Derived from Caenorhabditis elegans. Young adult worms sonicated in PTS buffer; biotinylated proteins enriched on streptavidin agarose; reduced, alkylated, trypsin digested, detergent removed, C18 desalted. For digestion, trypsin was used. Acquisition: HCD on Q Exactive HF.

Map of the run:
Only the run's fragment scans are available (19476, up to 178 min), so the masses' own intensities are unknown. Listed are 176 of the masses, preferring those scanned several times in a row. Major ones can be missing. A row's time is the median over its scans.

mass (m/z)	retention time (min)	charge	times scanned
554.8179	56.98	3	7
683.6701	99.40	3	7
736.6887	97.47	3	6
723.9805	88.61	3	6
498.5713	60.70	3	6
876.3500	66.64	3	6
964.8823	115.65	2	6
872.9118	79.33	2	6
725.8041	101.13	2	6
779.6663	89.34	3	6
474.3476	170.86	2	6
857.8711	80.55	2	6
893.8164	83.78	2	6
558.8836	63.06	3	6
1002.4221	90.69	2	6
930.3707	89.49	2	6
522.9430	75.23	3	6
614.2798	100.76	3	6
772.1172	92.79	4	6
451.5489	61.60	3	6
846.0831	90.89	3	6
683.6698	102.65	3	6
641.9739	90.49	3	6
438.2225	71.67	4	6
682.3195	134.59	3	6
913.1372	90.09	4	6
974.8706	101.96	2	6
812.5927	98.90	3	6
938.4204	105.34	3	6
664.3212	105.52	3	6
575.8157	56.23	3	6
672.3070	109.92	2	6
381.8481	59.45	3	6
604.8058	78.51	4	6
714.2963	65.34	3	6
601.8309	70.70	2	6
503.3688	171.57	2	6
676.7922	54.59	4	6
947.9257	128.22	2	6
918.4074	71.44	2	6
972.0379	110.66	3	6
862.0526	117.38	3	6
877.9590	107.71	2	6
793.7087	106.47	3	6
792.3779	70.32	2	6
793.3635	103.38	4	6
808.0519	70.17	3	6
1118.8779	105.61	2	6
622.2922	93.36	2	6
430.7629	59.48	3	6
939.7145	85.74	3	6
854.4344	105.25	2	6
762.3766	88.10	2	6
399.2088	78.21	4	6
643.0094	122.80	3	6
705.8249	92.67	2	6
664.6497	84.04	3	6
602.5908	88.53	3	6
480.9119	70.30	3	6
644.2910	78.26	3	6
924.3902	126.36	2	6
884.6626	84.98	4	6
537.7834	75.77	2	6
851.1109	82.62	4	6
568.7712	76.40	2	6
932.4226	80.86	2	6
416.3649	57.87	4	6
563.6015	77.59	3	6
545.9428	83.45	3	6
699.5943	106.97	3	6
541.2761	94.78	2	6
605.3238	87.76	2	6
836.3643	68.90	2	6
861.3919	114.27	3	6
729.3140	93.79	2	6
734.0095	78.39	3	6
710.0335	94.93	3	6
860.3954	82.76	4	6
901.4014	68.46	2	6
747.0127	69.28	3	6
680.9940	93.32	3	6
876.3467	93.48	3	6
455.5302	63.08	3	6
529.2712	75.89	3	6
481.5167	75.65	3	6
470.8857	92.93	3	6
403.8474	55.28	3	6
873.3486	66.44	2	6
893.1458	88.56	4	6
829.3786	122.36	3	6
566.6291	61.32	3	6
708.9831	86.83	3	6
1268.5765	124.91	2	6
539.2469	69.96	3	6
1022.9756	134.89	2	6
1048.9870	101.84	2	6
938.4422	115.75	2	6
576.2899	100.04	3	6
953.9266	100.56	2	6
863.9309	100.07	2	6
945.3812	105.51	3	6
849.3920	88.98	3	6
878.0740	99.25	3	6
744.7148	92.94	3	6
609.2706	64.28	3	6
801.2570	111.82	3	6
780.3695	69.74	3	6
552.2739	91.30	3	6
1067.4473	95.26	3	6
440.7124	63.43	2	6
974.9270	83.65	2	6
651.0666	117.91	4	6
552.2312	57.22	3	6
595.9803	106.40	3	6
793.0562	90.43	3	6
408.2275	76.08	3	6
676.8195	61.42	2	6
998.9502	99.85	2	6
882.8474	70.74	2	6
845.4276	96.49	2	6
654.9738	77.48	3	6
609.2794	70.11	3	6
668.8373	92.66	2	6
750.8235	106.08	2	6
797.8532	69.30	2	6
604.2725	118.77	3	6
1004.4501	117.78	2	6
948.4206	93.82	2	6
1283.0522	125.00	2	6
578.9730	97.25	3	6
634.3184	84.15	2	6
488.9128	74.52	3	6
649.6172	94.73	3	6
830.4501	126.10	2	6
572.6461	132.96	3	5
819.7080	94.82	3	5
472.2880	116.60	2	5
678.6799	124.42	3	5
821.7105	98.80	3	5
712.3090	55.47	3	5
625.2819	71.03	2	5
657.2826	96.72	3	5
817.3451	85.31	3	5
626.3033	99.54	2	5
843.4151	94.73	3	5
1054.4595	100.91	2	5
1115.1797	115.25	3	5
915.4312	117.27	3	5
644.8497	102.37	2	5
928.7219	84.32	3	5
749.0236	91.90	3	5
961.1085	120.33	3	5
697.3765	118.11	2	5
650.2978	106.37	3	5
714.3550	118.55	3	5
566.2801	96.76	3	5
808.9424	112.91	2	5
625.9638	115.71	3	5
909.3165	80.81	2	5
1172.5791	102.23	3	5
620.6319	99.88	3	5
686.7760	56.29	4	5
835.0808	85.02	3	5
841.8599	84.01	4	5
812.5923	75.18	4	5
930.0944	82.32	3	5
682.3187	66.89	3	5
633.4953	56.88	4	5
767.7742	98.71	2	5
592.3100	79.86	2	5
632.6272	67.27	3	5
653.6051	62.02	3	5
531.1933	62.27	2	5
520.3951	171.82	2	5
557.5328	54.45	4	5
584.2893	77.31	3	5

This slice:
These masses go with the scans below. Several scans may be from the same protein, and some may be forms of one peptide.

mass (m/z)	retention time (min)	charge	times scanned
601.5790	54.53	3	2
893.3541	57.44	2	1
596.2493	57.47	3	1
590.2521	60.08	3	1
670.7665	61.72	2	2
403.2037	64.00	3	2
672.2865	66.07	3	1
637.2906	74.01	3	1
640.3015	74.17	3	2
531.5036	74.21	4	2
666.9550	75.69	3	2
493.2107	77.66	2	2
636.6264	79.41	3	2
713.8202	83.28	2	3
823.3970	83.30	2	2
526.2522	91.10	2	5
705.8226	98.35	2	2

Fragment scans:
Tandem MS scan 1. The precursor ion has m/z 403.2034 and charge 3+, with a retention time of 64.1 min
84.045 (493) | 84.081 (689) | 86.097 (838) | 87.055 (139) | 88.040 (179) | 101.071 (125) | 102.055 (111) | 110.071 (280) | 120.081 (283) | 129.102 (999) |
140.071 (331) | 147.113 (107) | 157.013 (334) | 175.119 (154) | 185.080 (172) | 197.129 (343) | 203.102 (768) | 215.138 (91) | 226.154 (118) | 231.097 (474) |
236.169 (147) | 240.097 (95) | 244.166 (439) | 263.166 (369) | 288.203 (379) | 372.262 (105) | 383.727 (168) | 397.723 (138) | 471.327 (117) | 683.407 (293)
Match: TEIT(ph)PDVKPK
P(correct): 0.99
What each peak is: 84.045 (immonium E-H2O), 84.081 (immonium K-NH3), 86.097 (immonium L/I), 88.040 (immonium D), 102.055 (immonium E), 129.102 (y1-H2O), 147.113 (y1), 203.102 (a2), 226.154 (y2-H2O), 231.097 (b2), 236.169 (y4++), 244.166 (y2), 372.262 (y3), 383.727 (y7-H3PO4++), 471.327 (y4), 683.407 (y6)

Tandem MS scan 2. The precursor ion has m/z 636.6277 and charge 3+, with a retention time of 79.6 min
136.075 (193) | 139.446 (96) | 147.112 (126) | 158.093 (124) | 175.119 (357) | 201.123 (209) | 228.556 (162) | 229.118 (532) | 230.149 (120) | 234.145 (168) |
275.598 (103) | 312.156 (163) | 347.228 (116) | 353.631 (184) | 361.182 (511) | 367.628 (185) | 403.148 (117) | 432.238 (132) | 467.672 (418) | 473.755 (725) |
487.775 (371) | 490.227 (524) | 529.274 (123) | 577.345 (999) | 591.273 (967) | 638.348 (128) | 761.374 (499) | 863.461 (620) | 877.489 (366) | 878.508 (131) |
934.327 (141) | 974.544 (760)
Match: KDS(ph)GEHAEPSNVGFVVR
P(correct): 0.90
What each peak is: 158.093 (y1-NH3), 175.119 (y1), 367.628 (b6++), 403.148 (b7++), 467.672 (b8++), 487.775 (y9++), 577.345 (y5), 877.489 (y8), 934.327 (b8), 974.544 (y9)

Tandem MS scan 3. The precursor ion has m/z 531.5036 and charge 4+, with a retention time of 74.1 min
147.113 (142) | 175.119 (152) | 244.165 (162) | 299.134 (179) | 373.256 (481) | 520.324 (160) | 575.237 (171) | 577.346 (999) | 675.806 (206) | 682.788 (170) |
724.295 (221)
Match: SKKDS(ph)GEHAEPSNVGFVVR
P(correct): 0.40
Other contenders: S(ph)KKDSGEHAEPSNVGFVVR (0.30); SKKDSGEHAEPS(ph)NVGFVVR (0.20)
What each peak is (top candidate): 175.119 (y1), 299.134 (internal PSN), 373.256 (y3), 520.324 (y4), 575.237 (b10++), 577.346 (y5), 724.295 (b13++)

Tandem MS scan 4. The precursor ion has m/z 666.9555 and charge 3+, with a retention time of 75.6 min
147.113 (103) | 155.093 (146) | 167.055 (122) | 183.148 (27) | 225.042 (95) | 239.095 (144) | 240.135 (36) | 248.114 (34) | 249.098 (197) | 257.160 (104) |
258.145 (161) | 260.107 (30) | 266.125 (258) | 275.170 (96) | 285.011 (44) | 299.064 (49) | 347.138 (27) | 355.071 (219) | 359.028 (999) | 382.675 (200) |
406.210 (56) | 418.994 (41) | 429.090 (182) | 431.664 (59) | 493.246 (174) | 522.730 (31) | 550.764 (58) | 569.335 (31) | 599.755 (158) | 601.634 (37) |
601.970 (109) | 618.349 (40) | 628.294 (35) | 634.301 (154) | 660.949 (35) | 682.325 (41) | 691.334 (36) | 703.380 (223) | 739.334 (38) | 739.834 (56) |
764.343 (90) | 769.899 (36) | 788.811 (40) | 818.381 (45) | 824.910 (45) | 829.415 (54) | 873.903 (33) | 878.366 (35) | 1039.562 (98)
Match: HQTGDRS(ph)PLGS(ph)PISMQK
P(correct): 0.95
What each peak is: 147.113 (y1), 248.114 (b2-H2O), 249.098 (b2-NH3), 257.160 (y2-H2O), 258.145 (y2-NH3), 260.107 (internal MQ), 266.125 (b2), 275.170 (y2), 347.138 (internal SMQ), 382.675 (b7-H3PO4++), 406.210 (y3), 431.664 (b7++), 493.246 (y4), 599.755 (b11-H3PO4++), 634.301 (prec-H3PO4+++), 660.949 (prec-H2O+++), 703.380 (y6), 764.343 (b7-H3PO4), 788.811 (b14-NH3++), 818.381 (y15-H3PO4++), 829.415 (y8-H3PO4), 1039.562 (y10-H3PO4)

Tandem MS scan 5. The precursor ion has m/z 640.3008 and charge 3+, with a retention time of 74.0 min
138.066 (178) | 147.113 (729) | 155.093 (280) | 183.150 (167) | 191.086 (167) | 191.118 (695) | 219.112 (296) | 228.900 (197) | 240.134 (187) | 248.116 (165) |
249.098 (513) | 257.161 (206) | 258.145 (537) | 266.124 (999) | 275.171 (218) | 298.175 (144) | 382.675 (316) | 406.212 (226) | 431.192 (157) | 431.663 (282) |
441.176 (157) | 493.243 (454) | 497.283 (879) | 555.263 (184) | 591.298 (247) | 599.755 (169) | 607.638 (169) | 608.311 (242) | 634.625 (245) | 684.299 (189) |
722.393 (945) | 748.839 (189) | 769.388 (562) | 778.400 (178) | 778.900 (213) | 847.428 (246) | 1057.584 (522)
Relative to scan 4, this peptide measures about 79.96 Da lighter. Shared peaks include scan 4's b2, b7++, y1, y2, y3 and y4.
Match: HQTGDRS(ph)PLGSPISMQK
P(correct): 0.75
Other contenders: HQT(ph)GDRSPLGSPISMQK (0.15)
What each peak is (top candidate): 147.113 (y1), 248.116 (b2-H2O), 249.098 (b2-NH3), 257.161 (y2-H2O), 258.145 (y2-NH3), 266.124 (b2), 275.171 (y2), 298.175 (internal SPI), 382.675 (b7-H3PO4++), 406.212 (y3), 431.663 (b7++), 493.243 (y4), 599.755 (b11-H2O++), 607.638 (prec-H3PO4+++), 634.625 (prec-NH3+++), 778.400 (y15-H3PO4++), 778.900 (y15-H3PO4++ 13C), 847.428 (y8)

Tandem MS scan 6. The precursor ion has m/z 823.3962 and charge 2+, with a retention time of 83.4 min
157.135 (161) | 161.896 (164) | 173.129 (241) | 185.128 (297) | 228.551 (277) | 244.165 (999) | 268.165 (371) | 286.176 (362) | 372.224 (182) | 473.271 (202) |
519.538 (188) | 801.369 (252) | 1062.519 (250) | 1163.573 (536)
Match: IATVTTS(ph)NSAFTGAPK
P(correct): 0.35
Other contenders: IATVTTSNS(ph)AFTGAPK (0.30); IATVTT(ph)SNSAFTGAPK (0.25)
What each peak is (top candidate): 157.135 (a2), 185.128 (b2), 244.165 (y2), 268.165 (b3-H2O), 286.176 (b3), 372.224 (y4), 473.271 (y5), 1062.519 (y11-H3PO4), 1163.573 (y12-H3PO4)

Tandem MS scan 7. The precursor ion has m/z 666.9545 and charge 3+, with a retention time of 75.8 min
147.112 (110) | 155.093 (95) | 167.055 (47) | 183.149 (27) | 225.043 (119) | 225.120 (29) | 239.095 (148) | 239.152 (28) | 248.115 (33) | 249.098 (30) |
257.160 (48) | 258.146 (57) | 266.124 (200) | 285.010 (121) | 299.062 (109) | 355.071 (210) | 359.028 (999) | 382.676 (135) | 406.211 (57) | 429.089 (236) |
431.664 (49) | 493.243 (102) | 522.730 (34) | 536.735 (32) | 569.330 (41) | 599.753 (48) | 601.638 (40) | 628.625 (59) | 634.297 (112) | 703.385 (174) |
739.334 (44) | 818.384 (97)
Same precursor as scan 4 and at about the same time. Shared peaks include scan 4's b2, b7++, y1, y3, y4 and y6.
Match: HQTGDRS(ph)PLGS(ph)PISMQK
P(correct): 0.90
Other contenders: HQT(ph)GDRSPLGS(ph)PISMQK (0.05)
What each peak is (top candidate): 147.112 (y1), 248.115 (b2-H2O), 249.098 (b2-NH3), 257.160 (y2-H2O), 258.146 (y2-NH3), 266.124 (b2), 382.676 (b7-H3PO4++), 406.211 (y3), 431.664 (b7++), 493.243 (y4), 536.735 (b9++), 599.753 (b11-H3PO4++), 634.297 (prec-H3PO4+++), 703.385 (y6), 818.384 (y15-H3PO4++)

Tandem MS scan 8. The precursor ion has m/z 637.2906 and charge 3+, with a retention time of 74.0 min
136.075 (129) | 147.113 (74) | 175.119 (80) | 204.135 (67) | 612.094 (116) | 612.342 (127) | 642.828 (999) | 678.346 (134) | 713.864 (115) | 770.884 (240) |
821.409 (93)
Match: TS(ph)TNAAPQSSERPAWAR
P(correct): 0.50
Other contenders: T(ph)STNAAPQSSERPAWAR (0.35)
What each peak is (top candidate): 175.119 (y1), 642.828 (y11++), 678.346 (y12++), 713.864 (y13++), 770.884 (y14++), 821.409 (y15++)

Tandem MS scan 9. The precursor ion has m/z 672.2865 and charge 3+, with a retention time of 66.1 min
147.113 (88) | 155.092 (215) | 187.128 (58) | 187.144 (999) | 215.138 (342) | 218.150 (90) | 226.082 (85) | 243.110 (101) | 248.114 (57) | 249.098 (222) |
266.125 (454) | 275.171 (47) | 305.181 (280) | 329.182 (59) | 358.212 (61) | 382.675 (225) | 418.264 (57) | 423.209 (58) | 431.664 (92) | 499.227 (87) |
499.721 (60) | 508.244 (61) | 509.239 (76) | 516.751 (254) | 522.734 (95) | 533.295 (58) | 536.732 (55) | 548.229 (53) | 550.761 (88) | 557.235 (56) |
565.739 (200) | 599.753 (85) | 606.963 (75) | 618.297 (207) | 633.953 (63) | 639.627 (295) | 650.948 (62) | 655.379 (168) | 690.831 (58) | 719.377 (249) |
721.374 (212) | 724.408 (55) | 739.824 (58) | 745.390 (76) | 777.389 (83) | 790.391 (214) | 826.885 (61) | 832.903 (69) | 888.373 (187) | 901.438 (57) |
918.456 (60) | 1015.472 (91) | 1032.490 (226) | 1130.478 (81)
Against scan 4, the neutral mass is about 15.99 Da heavier. The peaks in common include scan 4's b2, b7++, y1 and y2. Moved by the same mass: that scan's y4 to 509.239, y6 to 719.377.
Match: HQTGDRS(ph)PLGS(ph)PISM(ox)QK
P(correct): 0.85
What each peak is: 147.113 (y1), 248.114 (b2-H2O), 249.098 (b2-NH3), 266.125 (b2), 275.171 (y2), 358.212 (y3-CH4SO), 382.675 (b7-H3PO4++), 423.209 (y8-H3PO4++), 431.664 (b7++), 509.239 (y4), 536.732 (b9++), 599.753 (b11-H3PO4++), 639.627 (prec-H3PO4+++), 655.379 (y6-CH4SO), 719.377 (y6)

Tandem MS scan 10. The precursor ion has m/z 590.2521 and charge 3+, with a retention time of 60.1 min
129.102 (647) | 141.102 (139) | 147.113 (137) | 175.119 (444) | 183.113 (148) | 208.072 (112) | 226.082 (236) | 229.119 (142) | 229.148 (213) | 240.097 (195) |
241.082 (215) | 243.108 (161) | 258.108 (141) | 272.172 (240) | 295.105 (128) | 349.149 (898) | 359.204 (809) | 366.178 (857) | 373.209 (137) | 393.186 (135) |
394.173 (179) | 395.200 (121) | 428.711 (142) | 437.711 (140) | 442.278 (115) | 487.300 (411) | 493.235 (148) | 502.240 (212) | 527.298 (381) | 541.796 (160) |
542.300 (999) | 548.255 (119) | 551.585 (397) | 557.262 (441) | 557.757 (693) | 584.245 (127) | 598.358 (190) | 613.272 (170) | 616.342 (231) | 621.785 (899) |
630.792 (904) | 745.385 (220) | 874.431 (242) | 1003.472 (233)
Match: QNS(ph)VEQEEEEKSPR
P(correct): 0.99
What each peak is: 175.119 (y1), 226.082 (b2-NH3), 229.119 (internal VE), 240.097 (internal EQ-H2O), 243.108 (b2), 258.108 (internal EQ), 272.172 (y2), 359.204 (y3), 428.711 (y7-H2O++), 437.711 (y7++), 487.300 (y4), 493.235 (y8-H2O++), 502.240 (y8++), 557.262 (y9-H2O++), 557.757 (y9-NH3++), 584.245 (prec-H2O+++), 616.342 (y5), 621.785 (y10-H2O++), 630.792 (y10++), 745.385 (y6), 874.431 (y7), 1003.472 (y8)

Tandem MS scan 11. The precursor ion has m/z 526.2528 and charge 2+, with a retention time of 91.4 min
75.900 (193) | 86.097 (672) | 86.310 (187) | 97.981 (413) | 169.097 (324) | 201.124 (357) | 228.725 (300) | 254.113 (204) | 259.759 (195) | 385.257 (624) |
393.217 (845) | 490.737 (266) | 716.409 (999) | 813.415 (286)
Match: APS(ph)PSFPLR
P(correct): 0.99
What each peak is: 86.097 (immonium L/I), 169.097 (b2), 385.257 (y3), 393.217 (y7-H3PO4++), 490.737 (y8++), 716.409 (y6)

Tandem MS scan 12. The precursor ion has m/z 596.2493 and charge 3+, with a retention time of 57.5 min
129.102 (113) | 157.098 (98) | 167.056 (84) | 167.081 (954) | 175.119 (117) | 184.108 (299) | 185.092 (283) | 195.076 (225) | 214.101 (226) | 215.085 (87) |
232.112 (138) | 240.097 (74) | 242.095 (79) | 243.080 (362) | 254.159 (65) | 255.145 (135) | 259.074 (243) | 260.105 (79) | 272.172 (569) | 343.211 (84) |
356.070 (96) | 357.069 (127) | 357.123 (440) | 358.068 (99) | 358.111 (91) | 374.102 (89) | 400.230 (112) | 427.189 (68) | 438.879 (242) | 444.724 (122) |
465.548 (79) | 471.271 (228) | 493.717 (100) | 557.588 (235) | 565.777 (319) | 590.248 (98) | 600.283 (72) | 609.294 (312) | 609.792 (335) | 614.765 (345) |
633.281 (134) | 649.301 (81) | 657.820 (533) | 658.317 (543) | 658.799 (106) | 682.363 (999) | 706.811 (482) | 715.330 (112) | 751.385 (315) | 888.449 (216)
Match: QMDPSGGQHS(ph)PNAQPR
P(correct): 0.99
What each peak is: 157.098 (internal PS-CO), 167.081 (internal PS-H2O), 175.119 (y1), 185.092 (internal PS), 232.112 (a2), 242.095 (b2-H2O), 243.080 (b2-NH3), 254.159 (y2-H2O), 255.145 (y2-NH3), 260.105 (b2), 272.172 (y2), 357.123 (b3-H2O), 358.111 (b3-NH3), 400.230 (y3), 444.724 (y8-H3PO4++), 471.271 (y4), 493.717 (y8++), 565.777 (y11-H3PO4++), 590.248 (prec-H2O+++), 609.294 (y12-H3PO4++), 609.792 (y12-H3PO4++ 13C), 614.765 (y11++), 657.820 (y13-H3PO4++), 658.317 (y13-H3PO4++ 13C), 682.363 (y6), 706.811 (y13++), 715.330 (y14-H3PO4++), 751.385 (y7-H3PO4), 888.449 (y8-H3PO4)

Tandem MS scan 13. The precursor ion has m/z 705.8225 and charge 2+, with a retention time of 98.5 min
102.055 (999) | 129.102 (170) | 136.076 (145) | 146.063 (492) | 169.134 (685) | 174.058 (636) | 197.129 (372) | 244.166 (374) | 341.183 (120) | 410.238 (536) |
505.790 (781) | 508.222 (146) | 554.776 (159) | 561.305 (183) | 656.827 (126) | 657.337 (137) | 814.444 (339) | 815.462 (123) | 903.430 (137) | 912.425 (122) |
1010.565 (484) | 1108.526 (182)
Match: (ac)-MEPVFKEPS(ph)PK
P(correct): 0.99
What each peak is: 102.055 (immonium E), 129.102 (y1-H2O), 146.063 (a1), 169.134 (internal PV-CO), 174.058 (b1), 197.129 (internal PV), 244.166 (y2), 410.238 (y4-H3PO4), 505.790 (y9-H3PO4++), 508.222 (y4), 554.776 (y9++), 814.444 (y7-H3PO4), 903.430 (b7), 912.425 (y7), 1010.565 (y9-H3PO4)

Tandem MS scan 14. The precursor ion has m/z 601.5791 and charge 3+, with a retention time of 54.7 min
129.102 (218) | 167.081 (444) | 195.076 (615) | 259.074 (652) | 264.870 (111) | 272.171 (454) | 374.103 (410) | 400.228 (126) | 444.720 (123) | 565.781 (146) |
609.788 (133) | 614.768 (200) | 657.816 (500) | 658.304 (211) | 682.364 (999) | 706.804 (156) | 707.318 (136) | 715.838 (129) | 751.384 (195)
Against scan 12, this peptide measures about 15.99 Da heavier. Shared peaks include that scan's y2, y3, y6, y11++ and y13++.
Match: QM(ox)DPSGGQHS(ph)PNAQPR
P(correct): 0.90
What each peak is: 259.074 (b2-NH3), 272.171 (y2), 374.103 (b3-NH3), 400.228 (y3), 444.720 (y8-H3PO4++), 565.781 (y11-H3PO4++), 614.768 (y11++), 657.816 (y13-H3PO4++), 682.364 (y6), 706.804 (y13++), 751.384 (y7-H3PO4)

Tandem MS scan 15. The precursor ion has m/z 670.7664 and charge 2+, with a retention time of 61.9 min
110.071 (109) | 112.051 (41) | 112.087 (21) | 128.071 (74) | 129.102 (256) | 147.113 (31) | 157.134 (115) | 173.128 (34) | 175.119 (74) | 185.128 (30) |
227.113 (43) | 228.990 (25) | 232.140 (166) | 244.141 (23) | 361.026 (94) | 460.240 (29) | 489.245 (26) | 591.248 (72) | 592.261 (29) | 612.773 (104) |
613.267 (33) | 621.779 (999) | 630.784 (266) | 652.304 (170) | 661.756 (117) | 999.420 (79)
Match: SRS(ph)YDYAGEGR
P(correct): 0.98
What each peak is: 112.087 (immonium R-NH3), 175.119 (y1), 227.113 (b2-NH3), 232.140 (y2), 244.141 (b2), 489.245 (y5), 591.248 (b5-H3PO4), 621.779 (prec-H3PO4++), 652.304 (y6), 661.756 (prec-H2O++), 999.420 (y9-H3PO4)

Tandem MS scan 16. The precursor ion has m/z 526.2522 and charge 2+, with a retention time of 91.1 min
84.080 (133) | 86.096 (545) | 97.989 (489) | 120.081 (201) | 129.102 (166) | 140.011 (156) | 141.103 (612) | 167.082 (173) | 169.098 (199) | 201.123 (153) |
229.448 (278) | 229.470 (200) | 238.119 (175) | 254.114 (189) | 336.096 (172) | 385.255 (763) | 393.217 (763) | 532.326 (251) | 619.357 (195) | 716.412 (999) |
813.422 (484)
The same precursor as scan 11 and at about the same time. Shared peaks include that scan's b2, y3 and y6.
Match: APS(ph)PSFPLR
P(correct): 0.99
What each peak is: 86.096 (immonium L/I), 120.081 (immonium F), 141.103 (a2), 169.098 (b2), 238.119 (b3-H3PO4), 336.096 (b3), 385.255 (y3), 393.217 (y7-H3PO4++), 532.326 (y4), 619.357 (y5), 716.412 (y6)

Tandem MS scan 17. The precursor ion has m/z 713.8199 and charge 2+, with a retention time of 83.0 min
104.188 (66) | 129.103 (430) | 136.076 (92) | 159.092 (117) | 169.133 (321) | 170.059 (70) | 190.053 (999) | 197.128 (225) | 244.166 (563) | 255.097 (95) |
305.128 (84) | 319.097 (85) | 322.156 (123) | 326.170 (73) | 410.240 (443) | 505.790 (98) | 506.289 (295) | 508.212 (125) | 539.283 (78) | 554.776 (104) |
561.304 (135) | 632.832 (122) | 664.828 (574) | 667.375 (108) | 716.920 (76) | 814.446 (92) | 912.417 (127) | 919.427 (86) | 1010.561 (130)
Compared with scan 13, this peptide measures about 15.99 Da heavier. The peaks in common include scan 13's y2, y4, y7 and y9++. Moved by the same mass: that scan's b1 to 190.053, b7 to 919.427.
Match: (ac)-M(ox)EPVFKEPS(ph)PK
P(correct): 0.99
What each peak is: 129.103 (y1-H2O), 169.133 (internal PV-CO), 190.053 (b1), 197.128 (internal PV), 244.166 (y2), 255.097 (b2-CH4SO), 319.097 (b2), 326.170 (internal EPV), 410.240 (y4-H3PO4), 505.790 (y9-H3PO4++), 508.212 (y4), 539.283 (y5-H3PO4), 554.776 (y9++), 664.828 (prec-H3PO4++), 667.375 (y6-H3PO4), 814.446 (y7-H3PO4), 912.417 (y7), 919.427 (b7), 1010.561 (y9-H3PO4)

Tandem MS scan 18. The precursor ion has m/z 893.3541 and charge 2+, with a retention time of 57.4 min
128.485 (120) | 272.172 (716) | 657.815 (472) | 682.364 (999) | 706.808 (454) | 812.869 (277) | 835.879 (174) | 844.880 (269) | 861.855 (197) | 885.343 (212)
Compared with scan 14, the neutral mass is about 17.02 Da lighter. The peaks in common include that scan's y2, y6 and y13++.
Match: (pyro)-QM(ox)DPSGGQHS(ph)PNAQPR
P(correct): 0.55
Other contenders: (pyro)-QM(ox)DPS(ph)GGQHSPNAQPR (0.05)
What each peak is (top candidate): 272.172 (y2), 657.815 (y13-H3PO4++), 682.364 (y6), 706.808 (y13++)

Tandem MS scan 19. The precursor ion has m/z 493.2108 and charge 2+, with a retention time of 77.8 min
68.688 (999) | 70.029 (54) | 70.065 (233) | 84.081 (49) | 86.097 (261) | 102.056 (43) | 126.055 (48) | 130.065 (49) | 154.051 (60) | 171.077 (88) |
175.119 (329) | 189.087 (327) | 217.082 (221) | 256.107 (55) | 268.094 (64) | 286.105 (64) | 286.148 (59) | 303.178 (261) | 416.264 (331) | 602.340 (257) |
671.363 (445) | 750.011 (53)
Match: SES(ph)WIQR
P(correct): 0.95
What each peak is: 86.097 (immonium L/I), 102.056 (immonium E), 175.119 (y1), 189.087 (a2), 217.082 (b2), 286.105 (b3-H3PO4), 286.148 (y2-NH3), 303.178 (y2), 416.264 (y3), 602.340 (y4), 671.363 (y5-H3PO4)

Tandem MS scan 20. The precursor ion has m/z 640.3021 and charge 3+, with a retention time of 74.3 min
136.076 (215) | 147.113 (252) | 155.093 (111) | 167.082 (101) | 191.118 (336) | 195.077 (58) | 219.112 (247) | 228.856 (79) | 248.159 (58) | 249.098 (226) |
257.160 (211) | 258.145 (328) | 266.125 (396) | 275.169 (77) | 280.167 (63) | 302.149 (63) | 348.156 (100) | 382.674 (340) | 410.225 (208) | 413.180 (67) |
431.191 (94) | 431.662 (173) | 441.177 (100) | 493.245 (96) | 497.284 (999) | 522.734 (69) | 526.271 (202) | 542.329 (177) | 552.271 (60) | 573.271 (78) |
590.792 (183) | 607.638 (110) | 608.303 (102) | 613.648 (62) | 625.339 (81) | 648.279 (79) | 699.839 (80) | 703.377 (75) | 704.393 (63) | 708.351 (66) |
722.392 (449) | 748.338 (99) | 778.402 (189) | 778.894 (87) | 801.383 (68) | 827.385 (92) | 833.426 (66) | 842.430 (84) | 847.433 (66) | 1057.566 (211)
Compared with scan 7, this peptide measures about 79.96 Da lighter. Shared peaks include scan 7's b2, b7++, y1, y4 and y6.
Match: HQTGDRS(ph)PLGSPISMQK
P(correct): 0.90
Other contenders: HQT(ph)GDRSPLGSPISMQK (0.05)
What each peak is (top candidate): 147.113 (y1), 249.098 (b2-NH3), 257.160 (y2-H2O), 258.145 (y2-NH3), 266.125 (b2), 275.169 (y2), 382.674 (b7-H3PO4++), 431.662 (b7++), 493.245 (y4), 607.638 (prec-H3PO4+++), 608.303 (b12-H3PO4++), 648.279 (b12-H2O++), 703.377 (y6), 708.351 (b14-H3PO4++), 778.402 (y15-H3PO4++), 827.385 (y15++), 842.430 (y16-H3PO4++), 847.433 (y8), 1057.566 (y10)

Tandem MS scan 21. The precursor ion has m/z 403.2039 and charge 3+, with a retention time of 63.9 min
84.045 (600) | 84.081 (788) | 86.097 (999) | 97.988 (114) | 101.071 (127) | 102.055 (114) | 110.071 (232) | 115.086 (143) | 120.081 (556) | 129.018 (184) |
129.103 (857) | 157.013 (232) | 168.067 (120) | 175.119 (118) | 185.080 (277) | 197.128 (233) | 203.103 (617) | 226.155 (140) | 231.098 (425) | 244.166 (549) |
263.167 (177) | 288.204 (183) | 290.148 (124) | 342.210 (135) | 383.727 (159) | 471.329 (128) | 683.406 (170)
The same precursor as scan 1 and at about the same time. Recurring here: that scan's b2, y2, y4 and y6.
Match: TEIT(ph)PDVKPK
P(correct): 0.99
What each peak is: 84.045 (immonium E-H2O), 84.081 (immonium K-NH3), 86.097 (immonium L/I), 102.055 (immonium E), 129.103 (y1-H2O), 203.103 (a2), 226.155 (y2-H2O), 231.098 (b2), 244.166 (y2), 342.210 (y6++), 383.727 (y7-H3PO4++), 471.329 (y4), 683.406 (y6)

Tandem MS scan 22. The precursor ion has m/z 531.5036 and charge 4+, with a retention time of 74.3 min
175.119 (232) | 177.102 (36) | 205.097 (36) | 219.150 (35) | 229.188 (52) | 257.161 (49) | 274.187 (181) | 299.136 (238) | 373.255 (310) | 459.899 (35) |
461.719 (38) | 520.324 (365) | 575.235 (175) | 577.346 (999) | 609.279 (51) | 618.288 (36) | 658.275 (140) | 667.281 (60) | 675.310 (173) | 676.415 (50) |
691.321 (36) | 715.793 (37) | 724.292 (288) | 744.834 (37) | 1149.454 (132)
Compared with scan 2, this peptide measures about 215.12 Da heavier. The peaks in common include that scan's y1 and y5. Shifted by that mass, divided by the ion's charge: scan 2's b8 to 1149.454 (b10 here), b8++ to 575.235 (b10++ here).
Match: SKKDS(ph)GEHAEPSNVGFVVR
P(correct): 0.70
Other contenders: S(ph)KKDSGEHAEPSNVGFVVR (0.30)
What each peak is (top candidate): 175.119 (y1), 177.102 (internal GF-CO), 205.097 (internal GF), 257.161 (y2-NH3), 274.187 (y2), 299.136 (internal PSN), 373.255 (y3), 461.719 (b9-H3PO4++), 520.324 (y4), 575.235 (b10++), 577.346 (y5), 618.288 (b12-H3PO4++), 658.275 (b12-H2O++), 667.281 (b12++), 675.310 (b13-H3PO4++), 676.415 (y6), 724.292 (b13++), 1149.454 (b10)

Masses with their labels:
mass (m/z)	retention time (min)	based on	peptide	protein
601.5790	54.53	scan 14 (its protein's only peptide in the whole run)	QM(ox)DPSGGQHS(ph)PNAQPR	daf-15 (rests on one peptide)
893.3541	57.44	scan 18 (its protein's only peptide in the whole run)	(pyro)-QM(ox)DPSGGQHS(ph)PNAQPR (uncertain)	daf-15, if the peptide is right (rests on one peptide)
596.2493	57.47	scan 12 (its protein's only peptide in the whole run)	QMDPSGGQHS(ph)PNAQPR	daf-15 (rests on one peptide)
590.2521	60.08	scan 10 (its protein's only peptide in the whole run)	QNS(ph)VEQEEEEKSPR	anoh-2 (rests on one peptide)
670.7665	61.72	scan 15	SRS(ph)YDYAGEGR	rimb-1
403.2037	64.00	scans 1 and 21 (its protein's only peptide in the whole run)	TEIT(ph)PDVKPK	Protein kinase domain-containing protein (Q9NF64) (rests on one peptide)
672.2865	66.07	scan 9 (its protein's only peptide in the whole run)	HQTGDRS(ph)PLGS(ph)PISM(ox)QK	slo-1 (rests on one peptide)
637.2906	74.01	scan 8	TS(ph)TNAAPQSSERPAWAR (site uncertain)	gyf-1
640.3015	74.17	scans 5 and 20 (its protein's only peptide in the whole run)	HQTGDRS(ph)PLGSPISMQK (site uncertain)	slo-1 (rests on one peptide)
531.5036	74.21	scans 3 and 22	SKKDS(ph)GEHAEPSNVGFVVR (site uncertain)	spig-17
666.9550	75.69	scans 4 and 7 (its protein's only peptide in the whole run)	HQTGDRS(ph)PLGS(ph)PISMQK	slo-1 (rests on one peptide)
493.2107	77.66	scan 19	SES(ph)WIQR	gyf-1
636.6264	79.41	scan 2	KDS(ph)GEHAEPSNVGFVVR	spig-17
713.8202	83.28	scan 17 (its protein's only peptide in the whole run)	(ac)-M(ox)EPVFKEPS(ph)PK	cyn-15 (rests on one peptide)
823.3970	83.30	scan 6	IATVTTS(ph)NSAFTGAPK (site uncertain)	gyf-1
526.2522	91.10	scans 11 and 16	APS(ph)PSFPLR	rimb-1
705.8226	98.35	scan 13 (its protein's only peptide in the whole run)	(ac)-MEPVFKEPS(ph)PK	cyn-15 (rests on one peptide)

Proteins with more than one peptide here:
- Scans 2, 3 and 22: 2 peptides of FMRF-Like Peptide (spig-17, Q9TZK3). These scans cover residues 90-108 of its 126 residues.
- Scans 6, 8 and 19: 3 peptides of GYF domain-containing protein gyf-1 (gyf-1, Q09237). These scans cover residues 312-335 and 769-784 of its 1106 residues.
- Scans 11, 15 and 16: 2 peptides of RIM Binding protein (rimb-1, A0A650C2J5). These scans cover residues 136-144 and 860-870 of its 1284 residues.